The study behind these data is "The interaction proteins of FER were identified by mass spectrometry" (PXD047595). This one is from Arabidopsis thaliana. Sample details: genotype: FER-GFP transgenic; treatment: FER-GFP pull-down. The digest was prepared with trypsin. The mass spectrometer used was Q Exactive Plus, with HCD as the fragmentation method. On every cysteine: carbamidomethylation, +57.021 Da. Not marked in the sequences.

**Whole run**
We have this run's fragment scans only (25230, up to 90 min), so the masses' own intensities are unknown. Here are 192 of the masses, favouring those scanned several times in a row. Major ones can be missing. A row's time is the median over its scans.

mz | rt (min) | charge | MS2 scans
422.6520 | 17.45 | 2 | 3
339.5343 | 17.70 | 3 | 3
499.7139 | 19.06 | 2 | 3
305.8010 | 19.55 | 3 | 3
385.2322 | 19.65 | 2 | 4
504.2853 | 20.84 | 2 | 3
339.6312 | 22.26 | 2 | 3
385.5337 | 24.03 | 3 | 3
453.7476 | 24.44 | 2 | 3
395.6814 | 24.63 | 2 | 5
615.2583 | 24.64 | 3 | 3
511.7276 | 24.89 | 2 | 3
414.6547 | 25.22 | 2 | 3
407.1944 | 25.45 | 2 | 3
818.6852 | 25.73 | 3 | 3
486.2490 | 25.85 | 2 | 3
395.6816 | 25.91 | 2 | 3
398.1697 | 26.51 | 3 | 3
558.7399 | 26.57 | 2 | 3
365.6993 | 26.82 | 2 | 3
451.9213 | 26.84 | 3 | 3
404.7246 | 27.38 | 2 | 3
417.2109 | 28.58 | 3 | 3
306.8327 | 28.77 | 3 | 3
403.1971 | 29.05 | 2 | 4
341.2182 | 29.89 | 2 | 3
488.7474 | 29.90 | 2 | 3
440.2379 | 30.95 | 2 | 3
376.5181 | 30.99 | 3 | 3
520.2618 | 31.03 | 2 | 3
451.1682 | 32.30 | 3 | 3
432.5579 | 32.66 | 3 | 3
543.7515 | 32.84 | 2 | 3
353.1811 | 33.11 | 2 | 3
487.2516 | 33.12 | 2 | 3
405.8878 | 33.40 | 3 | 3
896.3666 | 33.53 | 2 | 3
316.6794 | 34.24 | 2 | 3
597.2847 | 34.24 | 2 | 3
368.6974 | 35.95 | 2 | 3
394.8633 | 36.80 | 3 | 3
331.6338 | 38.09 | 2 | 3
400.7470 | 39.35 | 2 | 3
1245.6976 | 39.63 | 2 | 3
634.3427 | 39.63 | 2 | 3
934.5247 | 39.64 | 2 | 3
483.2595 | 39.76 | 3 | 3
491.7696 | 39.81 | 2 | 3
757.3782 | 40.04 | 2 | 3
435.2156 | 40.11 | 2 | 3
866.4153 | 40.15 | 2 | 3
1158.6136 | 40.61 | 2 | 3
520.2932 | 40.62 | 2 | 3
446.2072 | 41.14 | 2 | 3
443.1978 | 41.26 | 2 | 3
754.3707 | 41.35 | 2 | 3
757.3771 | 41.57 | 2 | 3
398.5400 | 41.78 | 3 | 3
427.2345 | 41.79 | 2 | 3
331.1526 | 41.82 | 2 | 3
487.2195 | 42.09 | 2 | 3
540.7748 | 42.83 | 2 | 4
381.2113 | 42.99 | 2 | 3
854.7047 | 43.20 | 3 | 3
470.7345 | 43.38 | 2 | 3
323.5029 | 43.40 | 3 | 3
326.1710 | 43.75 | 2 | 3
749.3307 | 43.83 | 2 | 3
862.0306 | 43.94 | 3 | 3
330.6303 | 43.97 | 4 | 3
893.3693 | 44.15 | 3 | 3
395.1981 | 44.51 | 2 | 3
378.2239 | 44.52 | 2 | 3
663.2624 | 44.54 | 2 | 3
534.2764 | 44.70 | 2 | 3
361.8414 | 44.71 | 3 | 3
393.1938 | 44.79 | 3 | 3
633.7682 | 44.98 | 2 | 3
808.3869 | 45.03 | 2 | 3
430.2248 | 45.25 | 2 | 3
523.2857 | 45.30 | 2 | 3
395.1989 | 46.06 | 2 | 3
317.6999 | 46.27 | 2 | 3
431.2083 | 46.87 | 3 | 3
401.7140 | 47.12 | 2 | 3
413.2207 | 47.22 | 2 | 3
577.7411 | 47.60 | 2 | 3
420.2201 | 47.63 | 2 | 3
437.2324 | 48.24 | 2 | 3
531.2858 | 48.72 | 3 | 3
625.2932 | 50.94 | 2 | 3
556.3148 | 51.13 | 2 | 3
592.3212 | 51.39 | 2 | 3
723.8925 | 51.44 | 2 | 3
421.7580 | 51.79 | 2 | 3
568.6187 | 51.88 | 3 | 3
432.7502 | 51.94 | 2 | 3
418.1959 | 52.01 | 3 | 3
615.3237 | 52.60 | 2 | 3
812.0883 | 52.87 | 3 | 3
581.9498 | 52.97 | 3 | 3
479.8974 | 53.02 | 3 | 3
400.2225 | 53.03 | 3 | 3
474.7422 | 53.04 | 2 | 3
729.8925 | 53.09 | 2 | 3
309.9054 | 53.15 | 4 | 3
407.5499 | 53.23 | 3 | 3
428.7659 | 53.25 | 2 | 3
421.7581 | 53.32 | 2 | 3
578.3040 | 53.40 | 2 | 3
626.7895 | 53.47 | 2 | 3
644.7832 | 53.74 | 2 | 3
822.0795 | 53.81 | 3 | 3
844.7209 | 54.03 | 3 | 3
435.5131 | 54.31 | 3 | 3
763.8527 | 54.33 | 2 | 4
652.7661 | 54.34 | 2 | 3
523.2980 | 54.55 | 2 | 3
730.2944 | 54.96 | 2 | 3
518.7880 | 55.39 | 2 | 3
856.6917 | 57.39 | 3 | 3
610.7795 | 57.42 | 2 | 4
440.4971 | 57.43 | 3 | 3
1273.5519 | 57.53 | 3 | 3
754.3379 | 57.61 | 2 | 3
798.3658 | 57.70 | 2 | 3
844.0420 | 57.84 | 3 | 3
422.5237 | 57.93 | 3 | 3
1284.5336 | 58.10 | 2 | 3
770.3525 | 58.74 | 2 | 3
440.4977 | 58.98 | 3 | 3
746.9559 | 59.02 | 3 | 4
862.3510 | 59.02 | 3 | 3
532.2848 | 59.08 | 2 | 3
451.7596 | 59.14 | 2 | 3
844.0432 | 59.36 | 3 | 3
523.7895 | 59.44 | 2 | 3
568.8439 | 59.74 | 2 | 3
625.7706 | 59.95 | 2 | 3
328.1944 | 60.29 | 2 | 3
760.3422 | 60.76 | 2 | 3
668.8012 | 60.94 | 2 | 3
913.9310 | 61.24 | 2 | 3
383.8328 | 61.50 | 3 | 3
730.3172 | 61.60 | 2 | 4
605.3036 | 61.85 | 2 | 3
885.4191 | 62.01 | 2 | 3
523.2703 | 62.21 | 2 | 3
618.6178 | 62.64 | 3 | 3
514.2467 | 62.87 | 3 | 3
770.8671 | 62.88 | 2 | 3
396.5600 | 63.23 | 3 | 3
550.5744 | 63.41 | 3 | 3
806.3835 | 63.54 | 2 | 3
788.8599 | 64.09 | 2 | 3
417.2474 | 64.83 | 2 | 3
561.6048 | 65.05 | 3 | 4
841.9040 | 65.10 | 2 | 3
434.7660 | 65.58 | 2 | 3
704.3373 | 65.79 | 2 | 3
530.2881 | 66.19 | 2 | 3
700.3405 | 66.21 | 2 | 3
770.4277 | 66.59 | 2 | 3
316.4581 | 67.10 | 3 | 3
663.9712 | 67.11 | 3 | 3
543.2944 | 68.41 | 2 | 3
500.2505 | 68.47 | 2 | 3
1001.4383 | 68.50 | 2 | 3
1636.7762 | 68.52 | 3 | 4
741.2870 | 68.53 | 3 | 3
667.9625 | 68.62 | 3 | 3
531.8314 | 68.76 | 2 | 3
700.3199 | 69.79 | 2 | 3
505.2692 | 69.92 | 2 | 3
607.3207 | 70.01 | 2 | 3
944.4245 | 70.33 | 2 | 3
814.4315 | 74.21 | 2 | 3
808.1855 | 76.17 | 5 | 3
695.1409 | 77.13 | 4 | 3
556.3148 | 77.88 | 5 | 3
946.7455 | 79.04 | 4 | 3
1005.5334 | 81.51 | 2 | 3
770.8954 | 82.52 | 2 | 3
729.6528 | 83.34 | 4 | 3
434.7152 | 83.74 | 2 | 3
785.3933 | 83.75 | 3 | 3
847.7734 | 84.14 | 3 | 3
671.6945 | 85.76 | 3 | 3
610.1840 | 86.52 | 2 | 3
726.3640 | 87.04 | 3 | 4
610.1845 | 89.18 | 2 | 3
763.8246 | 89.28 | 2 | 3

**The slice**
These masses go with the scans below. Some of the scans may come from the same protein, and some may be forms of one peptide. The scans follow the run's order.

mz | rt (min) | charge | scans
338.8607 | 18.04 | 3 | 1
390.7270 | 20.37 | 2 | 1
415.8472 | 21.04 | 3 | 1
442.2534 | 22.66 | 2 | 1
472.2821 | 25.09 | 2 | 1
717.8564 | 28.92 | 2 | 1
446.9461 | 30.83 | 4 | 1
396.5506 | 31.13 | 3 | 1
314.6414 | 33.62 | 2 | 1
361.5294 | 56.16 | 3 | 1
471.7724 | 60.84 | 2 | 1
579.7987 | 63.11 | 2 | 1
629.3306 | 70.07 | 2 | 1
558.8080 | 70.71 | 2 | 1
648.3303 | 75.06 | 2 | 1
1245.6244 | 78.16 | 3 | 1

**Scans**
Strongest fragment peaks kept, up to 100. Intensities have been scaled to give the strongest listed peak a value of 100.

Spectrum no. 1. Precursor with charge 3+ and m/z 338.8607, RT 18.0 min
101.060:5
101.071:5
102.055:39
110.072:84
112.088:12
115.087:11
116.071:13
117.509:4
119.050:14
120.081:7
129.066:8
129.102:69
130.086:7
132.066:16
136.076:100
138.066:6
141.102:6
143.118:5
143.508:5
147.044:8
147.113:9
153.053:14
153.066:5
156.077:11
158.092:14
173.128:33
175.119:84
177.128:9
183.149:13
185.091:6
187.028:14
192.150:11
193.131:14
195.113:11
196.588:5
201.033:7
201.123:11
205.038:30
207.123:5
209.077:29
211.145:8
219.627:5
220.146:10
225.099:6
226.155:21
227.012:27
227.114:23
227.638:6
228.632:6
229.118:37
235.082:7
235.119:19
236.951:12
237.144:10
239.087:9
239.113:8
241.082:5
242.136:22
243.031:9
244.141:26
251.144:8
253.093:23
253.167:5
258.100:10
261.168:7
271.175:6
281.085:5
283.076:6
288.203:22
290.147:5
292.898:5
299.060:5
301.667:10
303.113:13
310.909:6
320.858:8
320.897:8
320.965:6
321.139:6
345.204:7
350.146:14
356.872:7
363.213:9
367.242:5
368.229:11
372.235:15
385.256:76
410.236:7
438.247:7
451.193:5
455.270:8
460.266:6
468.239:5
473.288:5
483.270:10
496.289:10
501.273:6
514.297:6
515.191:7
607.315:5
Suggested sequence: SRKEEPIR, 99%
Peak assignments: 175.119: y1+, 385.256: y3+, 102.055: immonium E, 244.141: b2+, 227.114: b2-NH3+, 288.203: y2+, 242.136: b4-H2O++, 372.235: b3+, 193.131: y3++, 158.092: y1-NH3+, 112.088: immonium R-NH3, 368.229: y3-NH3+, 496.289: y4-H2O+, 483.270: b4-H2O+, 455.270: y7-H2O++, 251.144: b4++, 501.273: b4+, 271.175: y2-NH3+, 514.297: y4+, 367.242: y3-H2O+

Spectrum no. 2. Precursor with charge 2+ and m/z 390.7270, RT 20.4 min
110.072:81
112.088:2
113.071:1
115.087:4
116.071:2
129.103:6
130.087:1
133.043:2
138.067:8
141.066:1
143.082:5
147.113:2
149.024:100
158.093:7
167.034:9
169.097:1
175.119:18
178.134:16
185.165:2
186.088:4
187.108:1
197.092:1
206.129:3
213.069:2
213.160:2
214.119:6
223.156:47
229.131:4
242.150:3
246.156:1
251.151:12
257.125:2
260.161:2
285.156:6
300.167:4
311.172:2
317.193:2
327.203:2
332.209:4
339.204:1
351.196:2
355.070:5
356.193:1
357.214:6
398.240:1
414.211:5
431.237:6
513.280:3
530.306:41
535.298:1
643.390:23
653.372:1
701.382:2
Suggested sequence: HIVNAAR, 99%
Peak assignments: 110.072: immonium H, 223.156: a2+, 530.306: y5+, 643.390: y6+, 175.119: y1+, 251.151: b2+, 158.093: y1-NH3+, 431.237: y4+, 214.119: int. VN, 285.156: int. VNA, 143.082: int. AA, 414.211: y4-NH3+, 300.167: y3-NH3+, 332.209: b3-H2O+, 186.088: int. NA, 115.087: int. AA-CO, 229.131: y2-NH3+, 513.280: y5-NH3+, 257.125: int. NAA, 327.203: int. IVN, 112.088: immonium R-NH3, 213.160: int. IV, 317.193: y3+, 185.165: int. IV-CO, 356.193: int. VNAA, 246.156: y2+, 398.240: int. IVNA, 535.298: b5+

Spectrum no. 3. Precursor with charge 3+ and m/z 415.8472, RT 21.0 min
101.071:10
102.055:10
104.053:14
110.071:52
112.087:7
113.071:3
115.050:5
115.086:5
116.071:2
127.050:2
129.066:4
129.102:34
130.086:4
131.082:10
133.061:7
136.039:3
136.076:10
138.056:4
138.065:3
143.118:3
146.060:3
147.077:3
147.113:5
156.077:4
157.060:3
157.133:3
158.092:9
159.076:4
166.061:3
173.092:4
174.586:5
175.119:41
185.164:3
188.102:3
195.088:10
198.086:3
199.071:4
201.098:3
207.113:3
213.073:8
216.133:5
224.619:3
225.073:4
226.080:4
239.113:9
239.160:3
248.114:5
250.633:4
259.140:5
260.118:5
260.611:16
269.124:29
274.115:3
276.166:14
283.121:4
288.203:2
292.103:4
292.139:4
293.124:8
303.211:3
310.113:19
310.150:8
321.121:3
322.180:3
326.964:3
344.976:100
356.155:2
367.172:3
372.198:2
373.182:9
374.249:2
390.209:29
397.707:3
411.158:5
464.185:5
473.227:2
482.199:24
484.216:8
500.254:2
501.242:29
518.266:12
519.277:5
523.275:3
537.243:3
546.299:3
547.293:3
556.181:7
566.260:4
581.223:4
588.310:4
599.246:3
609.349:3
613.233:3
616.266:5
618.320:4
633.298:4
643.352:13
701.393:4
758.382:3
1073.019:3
Suggested sequence: ATHGDMDQNTR, 99%
Peak assignments: 110.071: immonium H, 175.119: y1+, 390.209: y3+, 501.242: y4-NH3+, 482.199: b5+, 310.113: int. HGD, 276.166: y2+, 104.053: immonium M, 518.266: y4+, 101.071: immonium Q, 158.092: y1-NH3+, 373.182: y3-NH3+, 310.150: b3+, 112.087: immonium R-NH3, 616.266: y5-NH3+, 464.185: b5-H2O+, 259.140: y2-NH3+, 292.139: b3-H2O+, 250.633: y4-H2O++, 633.298: y5+, 173.092: b2+, 613.233: b6+, 367.172: b4+, 372.198: y3-H2O+, 500.254: y4-H2O+

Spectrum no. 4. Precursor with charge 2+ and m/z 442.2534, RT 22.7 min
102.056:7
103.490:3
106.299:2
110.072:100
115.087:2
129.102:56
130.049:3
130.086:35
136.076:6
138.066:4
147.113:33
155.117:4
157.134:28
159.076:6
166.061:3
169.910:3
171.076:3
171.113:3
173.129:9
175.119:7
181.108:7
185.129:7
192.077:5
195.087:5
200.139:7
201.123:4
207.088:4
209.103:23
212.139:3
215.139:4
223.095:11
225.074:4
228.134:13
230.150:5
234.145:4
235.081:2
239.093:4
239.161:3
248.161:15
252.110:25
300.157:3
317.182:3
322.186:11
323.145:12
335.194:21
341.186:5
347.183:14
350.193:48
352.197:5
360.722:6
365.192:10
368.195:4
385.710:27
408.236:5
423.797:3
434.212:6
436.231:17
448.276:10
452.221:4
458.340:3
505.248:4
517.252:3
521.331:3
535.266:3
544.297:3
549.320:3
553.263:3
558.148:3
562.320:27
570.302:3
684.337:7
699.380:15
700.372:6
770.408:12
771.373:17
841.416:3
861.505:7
Suggested sequence: IAHNISTK, 99%
Peak assignments: 110.072: immonium H, 129.102: y1-H2O+, 350.193: y6++, 130.086: y1-NH3+, 147.113: y1+, 157.134: a2+, 562.320: y5+, 385.710: y7++, 252.110: int. HN, 209.103: int. AH, 335.194: y3+, 436.231: b4+, 248.161: y2+, 699.380: y6+, 228.134: int. NI, 323.145: int. AHN, 770.408: y7+, 322.186: b3+, 448.276: y4+, 365.192: int. HNI, 173.129: int. IS-CO, 185.129: b2+, 181.108: int. AH-CO, 200.139: int. NI-CO, 341.186: y6-H2O++, 408.236: a4+, 230.150: y2-H2O+, 201.123: int. IS, 549.320: b5+, 317.182: y3-H2O+

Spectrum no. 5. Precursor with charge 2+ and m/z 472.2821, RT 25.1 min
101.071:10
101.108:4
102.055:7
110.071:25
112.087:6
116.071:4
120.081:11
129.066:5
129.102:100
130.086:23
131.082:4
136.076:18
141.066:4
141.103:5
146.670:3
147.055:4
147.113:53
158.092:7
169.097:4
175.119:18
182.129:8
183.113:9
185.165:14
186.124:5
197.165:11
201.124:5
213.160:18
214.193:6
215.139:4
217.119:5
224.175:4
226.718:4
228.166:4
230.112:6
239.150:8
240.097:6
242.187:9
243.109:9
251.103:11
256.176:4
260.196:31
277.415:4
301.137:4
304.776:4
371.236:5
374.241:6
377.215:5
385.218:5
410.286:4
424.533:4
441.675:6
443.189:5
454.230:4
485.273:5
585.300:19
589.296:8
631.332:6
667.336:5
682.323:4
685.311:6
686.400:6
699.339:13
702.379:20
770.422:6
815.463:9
Suggested sequence: KIAEQNLK, 99%
Peak assignments: 129.102: y1-H2O+, 147.113: y1+, 260.196: y2+, 130.086: y1-NH3+, 702.379: y6+, 101.071: immonium Q, 815.463: y7+, 242.187: b2+, 102.055: immonium E, 374.241: y3+, 214.193: a2+, 443.189: int. AEQN, 667.336: b6-NH3+, 485.273: y4-NH3+, 101.108: a1+, 224.175: b2-H2O+

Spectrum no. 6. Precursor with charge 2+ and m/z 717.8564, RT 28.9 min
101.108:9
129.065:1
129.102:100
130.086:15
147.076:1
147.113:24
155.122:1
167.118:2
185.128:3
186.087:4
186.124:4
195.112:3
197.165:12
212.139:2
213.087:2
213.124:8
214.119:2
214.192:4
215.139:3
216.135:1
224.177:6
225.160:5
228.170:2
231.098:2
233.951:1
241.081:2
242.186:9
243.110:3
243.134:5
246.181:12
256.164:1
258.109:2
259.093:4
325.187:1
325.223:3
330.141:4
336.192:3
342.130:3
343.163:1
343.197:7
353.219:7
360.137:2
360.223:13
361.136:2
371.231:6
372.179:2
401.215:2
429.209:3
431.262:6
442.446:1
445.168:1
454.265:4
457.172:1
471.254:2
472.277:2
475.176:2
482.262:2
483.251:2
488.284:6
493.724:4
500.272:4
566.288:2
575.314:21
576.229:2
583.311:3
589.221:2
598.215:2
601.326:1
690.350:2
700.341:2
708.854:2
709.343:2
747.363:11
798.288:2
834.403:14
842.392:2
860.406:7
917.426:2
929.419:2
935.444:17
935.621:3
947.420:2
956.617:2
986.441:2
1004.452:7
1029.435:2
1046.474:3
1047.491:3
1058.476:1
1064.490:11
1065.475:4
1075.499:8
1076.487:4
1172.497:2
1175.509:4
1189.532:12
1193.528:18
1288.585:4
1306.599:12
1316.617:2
Suggested sequence: KLEETSGDSGANVK, 99%
Peak assignments: 129.102: y1-H2O+, 147.113: y1+, 575.314: y6+, 1193.528: y12+, 935.444: y10+, 130.086: y1-NH3+, 834.403: y9+, 360.223: y3+, 1306.599: y13+, 246.181: y2+, 1189.532: b12+, 747.363: y8+, 1064.490: y11+, 242.186: b2+, 101.108: a1+, 1075.499: b11+, 343.197: y3-NH3+, 353.219: b3-H2O+, 860.406: b8+, 1004.452: b10+, 224.177: b2-H2O+, 371.231: b3+, 488.284: y5+, 431.262: y4+, 243.134: int. LE, 225.160: b2-NH3+, 259.093: int. EE, 214.192: a2+, 493.724: b10-H2O++, 500.272: b4+, 186.124: int. NV-CO, 330.141: int. SGAN, 1288.585: b13+, 1175.509: y12-H2O+, 186.087: int. AN, 215.139: int. LE-CO, 1046.474: y11-H2O+, 583.311: b5-H2O+, 342.130: int. EET-H2O, 1047.491: a11+, 243.110: int. GAN, 472.277: a4+, 231.098: int. ET, 471.254: y5-NH3+, 947.420: b9+, 1172.497: b12-NH3+, 372.179: int. LEE, 709.343: precursor-NH3++, 241.081: int. EE-H2O, 361.136: int. TSGD, 228.170: y2-H2O+, 483.251: b4-NH3+, 929.419: b9-H2O+, 986.441: b10-H2O+, 213.087: int. ET-H2O, 708.854: precursor-H2O++, 360.137: int. EET, 690.350: y7+, 917.426: y10-H2O+, 842.392: b8-H2O+, 214.119: int. NV, 482.262: b4-H2O+, 1058.476: b11-NH3+, 601.326: b5+, 129.065: int. GA

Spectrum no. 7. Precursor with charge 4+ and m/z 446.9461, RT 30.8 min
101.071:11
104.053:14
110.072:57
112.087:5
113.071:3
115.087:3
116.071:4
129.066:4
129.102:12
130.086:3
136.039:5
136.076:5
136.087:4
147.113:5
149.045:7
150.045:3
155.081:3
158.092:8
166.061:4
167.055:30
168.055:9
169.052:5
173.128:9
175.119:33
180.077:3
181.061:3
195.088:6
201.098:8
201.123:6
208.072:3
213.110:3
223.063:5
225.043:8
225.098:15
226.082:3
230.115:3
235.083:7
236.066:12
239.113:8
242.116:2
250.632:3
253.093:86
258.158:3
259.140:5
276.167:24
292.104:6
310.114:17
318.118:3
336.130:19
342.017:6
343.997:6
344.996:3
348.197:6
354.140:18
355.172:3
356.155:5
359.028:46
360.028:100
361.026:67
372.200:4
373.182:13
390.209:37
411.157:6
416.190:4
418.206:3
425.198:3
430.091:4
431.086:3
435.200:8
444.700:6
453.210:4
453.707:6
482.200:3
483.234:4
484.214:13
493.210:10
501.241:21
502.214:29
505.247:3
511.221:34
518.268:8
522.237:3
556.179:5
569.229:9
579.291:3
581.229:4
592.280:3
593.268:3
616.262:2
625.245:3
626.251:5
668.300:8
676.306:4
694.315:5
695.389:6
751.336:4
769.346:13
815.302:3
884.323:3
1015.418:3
Against scan 3, the neutral mass is about 539.24 Da heavier. Shared peaks include that scan's y1+, y2+, y3+ and y4+.
Suggested sequence: DHTVSATHGDMDQNTR, 99%
Peak assignments: 253.093: b2+, 110.072: immonium H, 390.209: y3+, 511.221: b10++, 175.119: y1+, 502.214: b10-H2O++, 276.167: y2+, 501.241: y4-NH3+, 336.130: b3-H2O+, 354.140: b3+, 310.114: int. HGD, 225.098: a2+, 104.053: immonium M, 373.182: y3-NH3+, 101.071: immonium Q, 173.128: int. TV-CO, 158.092: y1-NH3+, 518.268: y4+, 239.113: int. HT, 435.200: b4-H2O+, 235.083: b2-H2O+, 195.088: int. HG, 444.700: b9-H2O++, 453.707: b9++, 201.123: int. TV, 112.087: immonium R-NH3, 694.315: b7-H2O+, 259.140: y2-NH3+, 453.210: b4+, 372.200: y3-H2O+, 416.190: b8-H2O++, 425.198: b8++, 250.632: y4-H2O++, 625.245: b12-H2O++, 258.158: y2-H2O+, 593.268: b6-H2O+, 616.262: y5-NH3+

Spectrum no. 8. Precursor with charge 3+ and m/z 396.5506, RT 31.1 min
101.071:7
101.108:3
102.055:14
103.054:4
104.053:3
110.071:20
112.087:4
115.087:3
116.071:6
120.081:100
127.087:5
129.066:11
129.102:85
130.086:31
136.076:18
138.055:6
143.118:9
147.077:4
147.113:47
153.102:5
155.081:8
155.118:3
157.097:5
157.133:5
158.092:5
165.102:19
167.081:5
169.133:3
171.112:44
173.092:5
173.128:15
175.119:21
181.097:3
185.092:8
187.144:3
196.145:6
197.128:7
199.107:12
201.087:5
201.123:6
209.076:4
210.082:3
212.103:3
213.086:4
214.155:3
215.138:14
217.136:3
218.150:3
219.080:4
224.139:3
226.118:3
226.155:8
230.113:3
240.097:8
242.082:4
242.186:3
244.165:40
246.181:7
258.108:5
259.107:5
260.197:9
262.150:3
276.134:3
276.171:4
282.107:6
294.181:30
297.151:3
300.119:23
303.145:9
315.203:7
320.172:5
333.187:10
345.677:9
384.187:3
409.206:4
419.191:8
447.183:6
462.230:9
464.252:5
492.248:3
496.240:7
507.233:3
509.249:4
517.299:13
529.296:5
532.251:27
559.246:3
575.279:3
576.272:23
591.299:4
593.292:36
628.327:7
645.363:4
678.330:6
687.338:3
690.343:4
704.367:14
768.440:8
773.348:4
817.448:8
Suggested sequence: IEQLKNEASR, 90%
Peak assignments: 576.272: y5+, 175.119: y1+, 704.367: y6+, 215.138: a2+, 102.055: immonium E, 333.187: y3+, 462.230: y4+, 817.448: y7+, 101.071: immonium Q, 158.092: y1-NH3+, 464.252: y8-H2O++, 112.087: immonium R-NH3, 262.150: y2+, 101.108: immonium K, 559.246: y5-NH3+, 687.338: y6-NH3+

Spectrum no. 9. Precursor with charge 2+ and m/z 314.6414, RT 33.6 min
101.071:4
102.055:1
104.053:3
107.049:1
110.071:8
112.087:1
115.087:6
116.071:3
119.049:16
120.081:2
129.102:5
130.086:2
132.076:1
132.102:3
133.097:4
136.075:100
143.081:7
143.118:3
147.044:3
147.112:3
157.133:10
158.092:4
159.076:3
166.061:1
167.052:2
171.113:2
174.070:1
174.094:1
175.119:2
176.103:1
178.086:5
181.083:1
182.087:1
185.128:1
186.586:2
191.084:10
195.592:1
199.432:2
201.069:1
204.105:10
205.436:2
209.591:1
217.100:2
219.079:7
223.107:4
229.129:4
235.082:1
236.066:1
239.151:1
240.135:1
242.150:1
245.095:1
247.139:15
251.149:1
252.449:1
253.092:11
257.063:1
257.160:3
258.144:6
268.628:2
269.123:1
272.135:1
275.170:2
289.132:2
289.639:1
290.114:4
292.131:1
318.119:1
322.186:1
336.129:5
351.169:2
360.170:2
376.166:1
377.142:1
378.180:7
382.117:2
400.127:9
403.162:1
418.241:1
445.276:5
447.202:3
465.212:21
Suggested sequence: no confident match

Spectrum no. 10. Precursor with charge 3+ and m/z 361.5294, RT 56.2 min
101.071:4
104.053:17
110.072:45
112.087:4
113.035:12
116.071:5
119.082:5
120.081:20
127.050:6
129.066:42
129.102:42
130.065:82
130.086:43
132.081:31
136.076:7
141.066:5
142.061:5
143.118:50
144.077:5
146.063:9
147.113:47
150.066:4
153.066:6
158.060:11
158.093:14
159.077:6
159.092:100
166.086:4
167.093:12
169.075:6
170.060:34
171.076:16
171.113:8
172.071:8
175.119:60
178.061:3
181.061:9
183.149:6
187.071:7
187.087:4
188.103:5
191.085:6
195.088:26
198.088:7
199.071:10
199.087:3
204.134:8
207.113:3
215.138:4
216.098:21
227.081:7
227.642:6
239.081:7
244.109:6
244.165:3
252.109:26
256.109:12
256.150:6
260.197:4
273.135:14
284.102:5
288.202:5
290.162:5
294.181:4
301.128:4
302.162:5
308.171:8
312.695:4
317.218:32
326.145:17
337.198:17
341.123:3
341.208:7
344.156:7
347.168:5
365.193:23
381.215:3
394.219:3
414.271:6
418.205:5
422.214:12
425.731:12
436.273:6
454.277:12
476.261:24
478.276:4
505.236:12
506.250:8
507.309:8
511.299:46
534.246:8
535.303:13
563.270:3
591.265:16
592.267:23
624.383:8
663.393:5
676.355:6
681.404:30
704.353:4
Suggested sequence: TNWGIGHGIK, 99%
Peak assignments: 159.092: immonium W, 147.113: y1+, 511.299: y5+, 110.072: immonium H, 130.086: y1-NH3+, 129.102: y1-H2O+, 317.218: y3+, 681.404: y7+, 252.109: int. GHG, 365.193: int. GIGH, 216.098: b2+, 454.277: y4+, 425.731: y8-NH3++, 199.071: b2-NH3+, 624.383: y6+, 308.171: int. IGH, 198.088: b2-H2O+, 341.208: y7++, 256.150: y5++, 227.642: y4++, 188.103: a2+, 260.197: y2+, 312.695: y6++

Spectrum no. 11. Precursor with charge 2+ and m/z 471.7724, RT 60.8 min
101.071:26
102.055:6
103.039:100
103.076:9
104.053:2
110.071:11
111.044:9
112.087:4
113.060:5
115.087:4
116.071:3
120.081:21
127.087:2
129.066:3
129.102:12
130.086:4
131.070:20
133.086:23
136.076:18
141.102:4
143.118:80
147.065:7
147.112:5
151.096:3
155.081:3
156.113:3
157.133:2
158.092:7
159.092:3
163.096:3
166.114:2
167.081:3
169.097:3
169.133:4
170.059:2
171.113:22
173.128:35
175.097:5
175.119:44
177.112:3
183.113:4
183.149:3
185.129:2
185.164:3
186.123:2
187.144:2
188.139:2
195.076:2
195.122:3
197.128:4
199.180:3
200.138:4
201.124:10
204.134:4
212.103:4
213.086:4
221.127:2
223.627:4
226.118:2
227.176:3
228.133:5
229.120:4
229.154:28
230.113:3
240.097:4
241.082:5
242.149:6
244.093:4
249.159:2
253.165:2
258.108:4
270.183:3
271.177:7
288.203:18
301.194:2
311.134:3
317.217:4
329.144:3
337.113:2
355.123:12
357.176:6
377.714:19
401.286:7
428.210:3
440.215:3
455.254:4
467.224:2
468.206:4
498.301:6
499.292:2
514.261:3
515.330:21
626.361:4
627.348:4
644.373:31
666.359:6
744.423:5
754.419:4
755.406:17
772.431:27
Suggested sequence: GLQENLLR, 99%
Peak assignments: 143.118: a2+, 175.119: y1+, 644.373: y5+, 772.431: y6+, 101.071: immonium Q, 171.113: b2+, 515.330: y4+, 377.714: y6-H2O++, 288.203: y2+, 755.406: y6-NH3+, 401.286: y3+, 158.092: y1-NH3+, 271.177: a3+, 357.176: int. ENL, 498.301: y4-NH3+, 102.055: immonium E, 754.419: y6-H2O+, 626.361: y5-H2O+, 627.348: y5-NH3+, 112.087: immonium R-NH3, 428.210: b4+

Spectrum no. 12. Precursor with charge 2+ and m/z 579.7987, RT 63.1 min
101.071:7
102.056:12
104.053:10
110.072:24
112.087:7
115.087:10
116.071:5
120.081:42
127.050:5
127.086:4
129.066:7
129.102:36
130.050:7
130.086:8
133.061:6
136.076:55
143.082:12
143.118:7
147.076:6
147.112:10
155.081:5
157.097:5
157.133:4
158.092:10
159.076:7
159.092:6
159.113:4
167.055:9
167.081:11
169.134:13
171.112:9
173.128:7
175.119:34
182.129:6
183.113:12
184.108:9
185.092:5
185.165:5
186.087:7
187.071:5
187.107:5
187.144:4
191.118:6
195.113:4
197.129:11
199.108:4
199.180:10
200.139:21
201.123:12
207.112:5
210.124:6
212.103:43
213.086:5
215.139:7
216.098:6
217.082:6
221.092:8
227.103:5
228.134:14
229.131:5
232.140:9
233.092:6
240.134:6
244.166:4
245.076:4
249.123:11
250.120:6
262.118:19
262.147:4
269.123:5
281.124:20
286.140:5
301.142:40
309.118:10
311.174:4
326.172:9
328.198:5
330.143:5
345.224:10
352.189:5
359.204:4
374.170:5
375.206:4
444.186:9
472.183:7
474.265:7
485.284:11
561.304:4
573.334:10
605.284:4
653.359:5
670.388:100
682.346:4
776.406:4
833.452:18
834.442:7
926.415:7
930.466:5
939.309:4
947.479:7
Suggested sequence: GGPNYPVELGR, 99%
Peak assignments: 670.388: y6+, 136.076: immonium Y, 212.103: b3+, 175.119: y1+, 833.452: y7+, 102.056: immonium E, 309.118: b4-NH3+, 573.334: y5+, 345.224: y3+, 158.092: y1-NH3+, 326.172: int. PVE, 184.108: a3+, 232.140: y2+, 474.265: y4+, 472.183: b5-NH3+, 112.087: immonium R-NH3, 269.123: int. GPN, 328.198: y3-NH3+, 653.359: y6-NH3+, 930.466: y8-NH3+

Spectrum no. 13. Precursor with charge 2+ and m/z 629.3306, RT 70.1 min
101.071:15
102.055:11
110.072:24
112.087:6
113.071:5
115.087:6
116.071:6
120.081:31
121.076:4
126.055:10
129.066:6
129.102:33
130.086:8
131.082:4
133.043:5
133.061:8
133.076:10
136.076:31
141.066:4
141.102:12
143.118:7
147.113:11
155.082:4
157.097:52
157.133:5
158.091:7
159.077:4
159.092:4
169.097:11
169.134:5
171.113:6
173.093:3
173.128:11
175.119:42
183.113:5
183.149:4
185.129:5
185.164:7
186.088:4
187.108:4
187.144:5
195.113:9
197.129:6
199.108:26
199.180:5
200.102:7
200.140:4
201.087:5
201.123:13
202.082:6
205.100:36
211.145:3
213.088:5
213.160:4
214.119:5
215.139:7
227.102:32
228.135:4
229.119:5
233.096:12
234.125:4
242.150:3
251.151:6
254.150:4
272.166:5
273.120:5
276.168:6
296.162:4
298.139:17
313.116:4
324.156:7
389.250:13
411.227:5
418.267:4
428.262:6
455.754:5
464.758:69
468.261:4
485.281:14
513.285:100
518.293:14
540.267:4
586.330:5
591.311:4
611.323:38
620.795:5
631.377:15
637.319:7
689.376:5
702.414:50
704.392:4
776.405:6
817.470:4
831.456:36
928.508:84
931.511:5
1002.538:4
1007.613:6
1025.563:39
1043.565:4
Suggested sequence: TMPPEALEITR, 99%
Peak assignments: 513.285: y9++, 928.508: y8+, 464.758: y8++, 702.414: y6+, 175.119: y1+, 1025.563: y9+, 831.456: y7+, 205.100: a2+, 227.102: int. PE, 199.108: int. PE-CO, 298.139: int. PEA, 631.377: y5+, 518.293: y4+, 389.250: y3+, 233.096: b2+, 102.055: immonium E, 195.113: int. PP, 637.319: int. PPEALE, 158.091: y1-NH3+, 324.156: int. PPE, 215.139: int. IT, 112.087: immonium R-NH3, 197.129: int. IT-H2O, 276.168: y2+, 455.754: y8-H2O++, 157.133: int. AL-CO, 201.087: int. EA, 185.129: int. AL, 187.144: int. IT-CO, 540.267: int. PEALE, 173.093: int. EA-CO

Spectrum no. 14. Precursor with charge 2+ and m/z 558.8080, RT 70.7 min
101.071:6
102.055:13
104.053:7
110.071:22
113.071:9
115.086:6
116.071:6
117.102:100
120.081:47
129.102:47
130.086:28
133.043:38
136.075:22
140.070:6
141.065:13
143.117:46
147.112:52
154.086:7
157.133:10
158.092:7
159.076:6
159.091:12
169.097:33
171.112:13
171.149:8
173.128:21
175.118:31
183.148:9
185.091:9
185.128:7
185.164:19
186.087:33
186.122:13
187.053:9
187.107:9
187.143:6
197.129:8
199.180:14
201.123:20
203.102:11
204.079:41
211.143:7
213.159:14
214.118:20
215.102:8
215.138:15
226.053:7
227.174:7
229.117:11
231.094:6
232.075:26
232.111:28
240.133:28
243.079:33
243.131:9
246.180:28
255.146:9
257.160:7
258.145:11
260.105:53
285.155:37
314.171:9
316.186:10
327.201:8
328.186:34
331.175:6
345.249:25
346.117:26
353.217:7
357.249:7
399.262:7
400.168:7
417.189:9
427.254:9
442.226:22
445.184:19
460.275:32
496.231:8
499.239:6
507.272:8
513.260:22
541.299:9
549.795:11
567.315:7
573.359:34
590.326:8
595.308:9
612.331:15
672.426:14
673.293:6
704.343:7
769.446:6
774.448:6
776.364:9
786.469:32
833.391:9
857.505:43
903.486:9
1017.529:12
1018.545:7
Suggested sequence: VCANVLDVVK, 99%
Peak assignments: 260.105: b2+, 147.112: y1+, 129.102: y1-H2O+, 857.505: y8+, 133.043: immonium C(cam), 285.155: int. ANV, 573.359: y5+, 328.186: int. VLD, 460.275: y4+, 786.469: y7+, 232.111: a2+, 130.086: y1-NH3+, 246.180: y2+, 346.117: int. CAN, 345.249: y3+, 442.226: int. NVLD, 445.184: b4+, 672.426: y6+, 1017.529: y9+, 549.795: precursor-H2O++, 427.254: int. VLDV, 314.171: int. DVV, 417.189: a4+, 327.201: int. NVL, 769.446: y7-NH3+

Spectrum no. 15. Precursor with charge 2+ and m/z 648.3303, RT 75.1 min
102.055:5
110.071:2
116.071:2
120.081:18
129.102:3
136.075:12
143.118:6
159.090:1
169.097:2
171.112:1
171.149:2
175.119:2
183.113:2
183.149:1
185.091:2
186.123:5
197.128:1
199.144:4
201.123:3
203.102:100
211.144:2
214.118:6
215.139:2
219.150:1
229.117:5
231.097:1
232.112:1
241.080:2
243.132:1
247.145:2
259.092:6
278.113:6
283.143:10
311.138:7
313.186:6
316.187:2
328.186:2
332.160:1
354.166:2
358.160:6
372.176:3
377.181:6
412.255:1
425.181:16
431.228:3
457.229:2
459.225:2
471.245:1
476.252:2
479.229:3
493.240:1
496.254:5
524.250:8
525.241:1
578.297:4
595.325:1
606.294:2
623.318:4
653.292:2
Suggested sequence: FYNVVVEELPS, 99%
Peak assignments: 203.102: y2+, 120.081: immonium F, 425.181: b3+, 136.075: immonium Y, 283.143: a2+, 524.250: b4+, 311.138: b2+, 278.113: int. YN, 259.092: int. EE, 313.186: int. NVV, 358.160: int. VEE, 377.181: int. YNV, 214.118: int. NV, 229.117: int. VE, 102.055: immonium E, 186.123: int. NV-CO, 496.254: a4+, 199.144: int. VV, 623.318: b5+, 201.123: int. VE-CO, 372.176: int. EEL, 457.229: int. VVEE, 185.091: y2-H2O+, 171.149: int. VV-CO, 316.187: y3+, 476.252: int. YNVV, 241.080: int. EE-H2O, 211.144: int. LP, 354.166: int. EEL-H2O, 215.139: int. EL-CO, 328.186: int. VVE, 606.294: b5-NH3+, 595.325: a5+, 243.132: int. EL, 471.245: int. VEEL, 183.149: int. LP-CO, 412.255: int. NVVV, 231.097: int. EE-CO

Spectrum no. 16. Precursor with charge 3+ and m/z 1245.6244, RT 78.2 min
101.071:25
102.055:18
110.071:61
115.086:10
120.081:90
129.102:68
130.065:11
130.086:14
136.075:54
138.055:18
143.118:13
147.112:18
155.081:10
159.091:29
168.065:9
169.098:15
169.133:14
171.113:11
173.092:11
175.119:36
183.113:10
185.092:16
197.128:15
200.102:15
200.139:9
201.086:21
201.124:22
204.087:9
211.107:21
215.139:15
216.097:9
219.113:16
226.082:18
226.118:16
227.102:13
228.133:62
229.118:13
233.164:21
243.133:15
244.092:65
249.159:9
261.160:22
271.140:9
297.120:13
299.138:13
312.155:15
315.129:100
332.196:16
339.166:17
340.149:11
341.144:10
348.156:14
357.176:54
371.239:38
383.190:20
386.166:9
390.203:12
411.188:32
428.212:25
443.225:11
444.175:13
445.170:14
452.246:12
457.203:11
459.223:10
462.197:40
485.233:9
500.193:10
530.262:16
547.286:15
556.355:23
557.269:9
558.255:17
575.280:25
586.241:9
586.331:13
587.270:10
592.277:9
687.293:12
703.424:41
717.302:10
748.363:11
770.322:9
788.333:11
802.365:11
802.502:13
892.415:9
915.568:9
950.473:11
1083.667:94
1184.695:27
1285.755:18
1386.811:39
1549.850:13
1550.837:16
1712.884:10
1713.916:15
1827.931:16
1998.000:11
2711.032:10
Suggested sequence: unidentified

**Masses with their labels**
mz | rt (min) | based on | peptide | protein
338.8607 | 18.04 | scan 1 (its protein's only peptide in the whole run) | SRKEEPIR | HACL (rests on one peptide)
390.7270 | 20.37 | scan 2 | HIVNAAR | VHA-G1
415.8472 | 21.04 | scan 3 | ATHGDMDQNTR | EIF4A1 (or a close relative)
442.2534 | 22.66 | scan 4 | IAHNISTK | RPL32B
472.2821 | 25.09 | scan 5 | KIAEQNLK | ALATS
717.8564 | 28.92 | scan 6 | KLEETSGDSGANVK | VHA-G1
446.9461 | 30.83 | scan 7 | DHTVSATHGDMDQNTR | EIF4A1 (or a close relative)
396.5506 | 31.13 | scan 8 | IEQLKNEASR | VHA-G1
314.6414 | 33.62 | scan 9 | unknown | -
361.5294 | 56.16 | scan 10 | TNWGIGHGIK | psaA
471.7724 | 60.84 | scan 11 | GLQENLLR | EIF4A1 (or a close relative)
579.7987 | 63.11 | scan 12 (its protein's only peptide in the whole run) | GGPNYPVELGR | PER16 (rests on one peptide)
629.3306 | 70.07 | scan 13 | TMPPEALEITR | EIF4A1 (or a close relative)
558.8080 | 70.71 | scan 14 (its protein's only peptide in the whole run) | VCANVLDVVK | MQD22.2 (rests on one peptide)
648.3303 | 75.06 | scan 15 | FYNVVVEELPS | EIF4A1 (or a close relative)
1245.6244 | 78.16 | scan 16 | unknown | -

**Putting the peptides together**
- Scans 2, 6 and 8: 3 peptides of V-type proton ATPase subunit G1 (VHA-G1, O82628). These scans cover residues 22-28, 60-73 and 83-92 of its 110 residues.
- Scans 3, 7, 11, 13 and 15: 5 peptides of Eukaryotic initiation factor 4A-1 (EIF4A1, P41376). These scans cover residues 45-52, 221-231, 302-317 and 396-406 of its 412 residues. Each could also come from a close relative.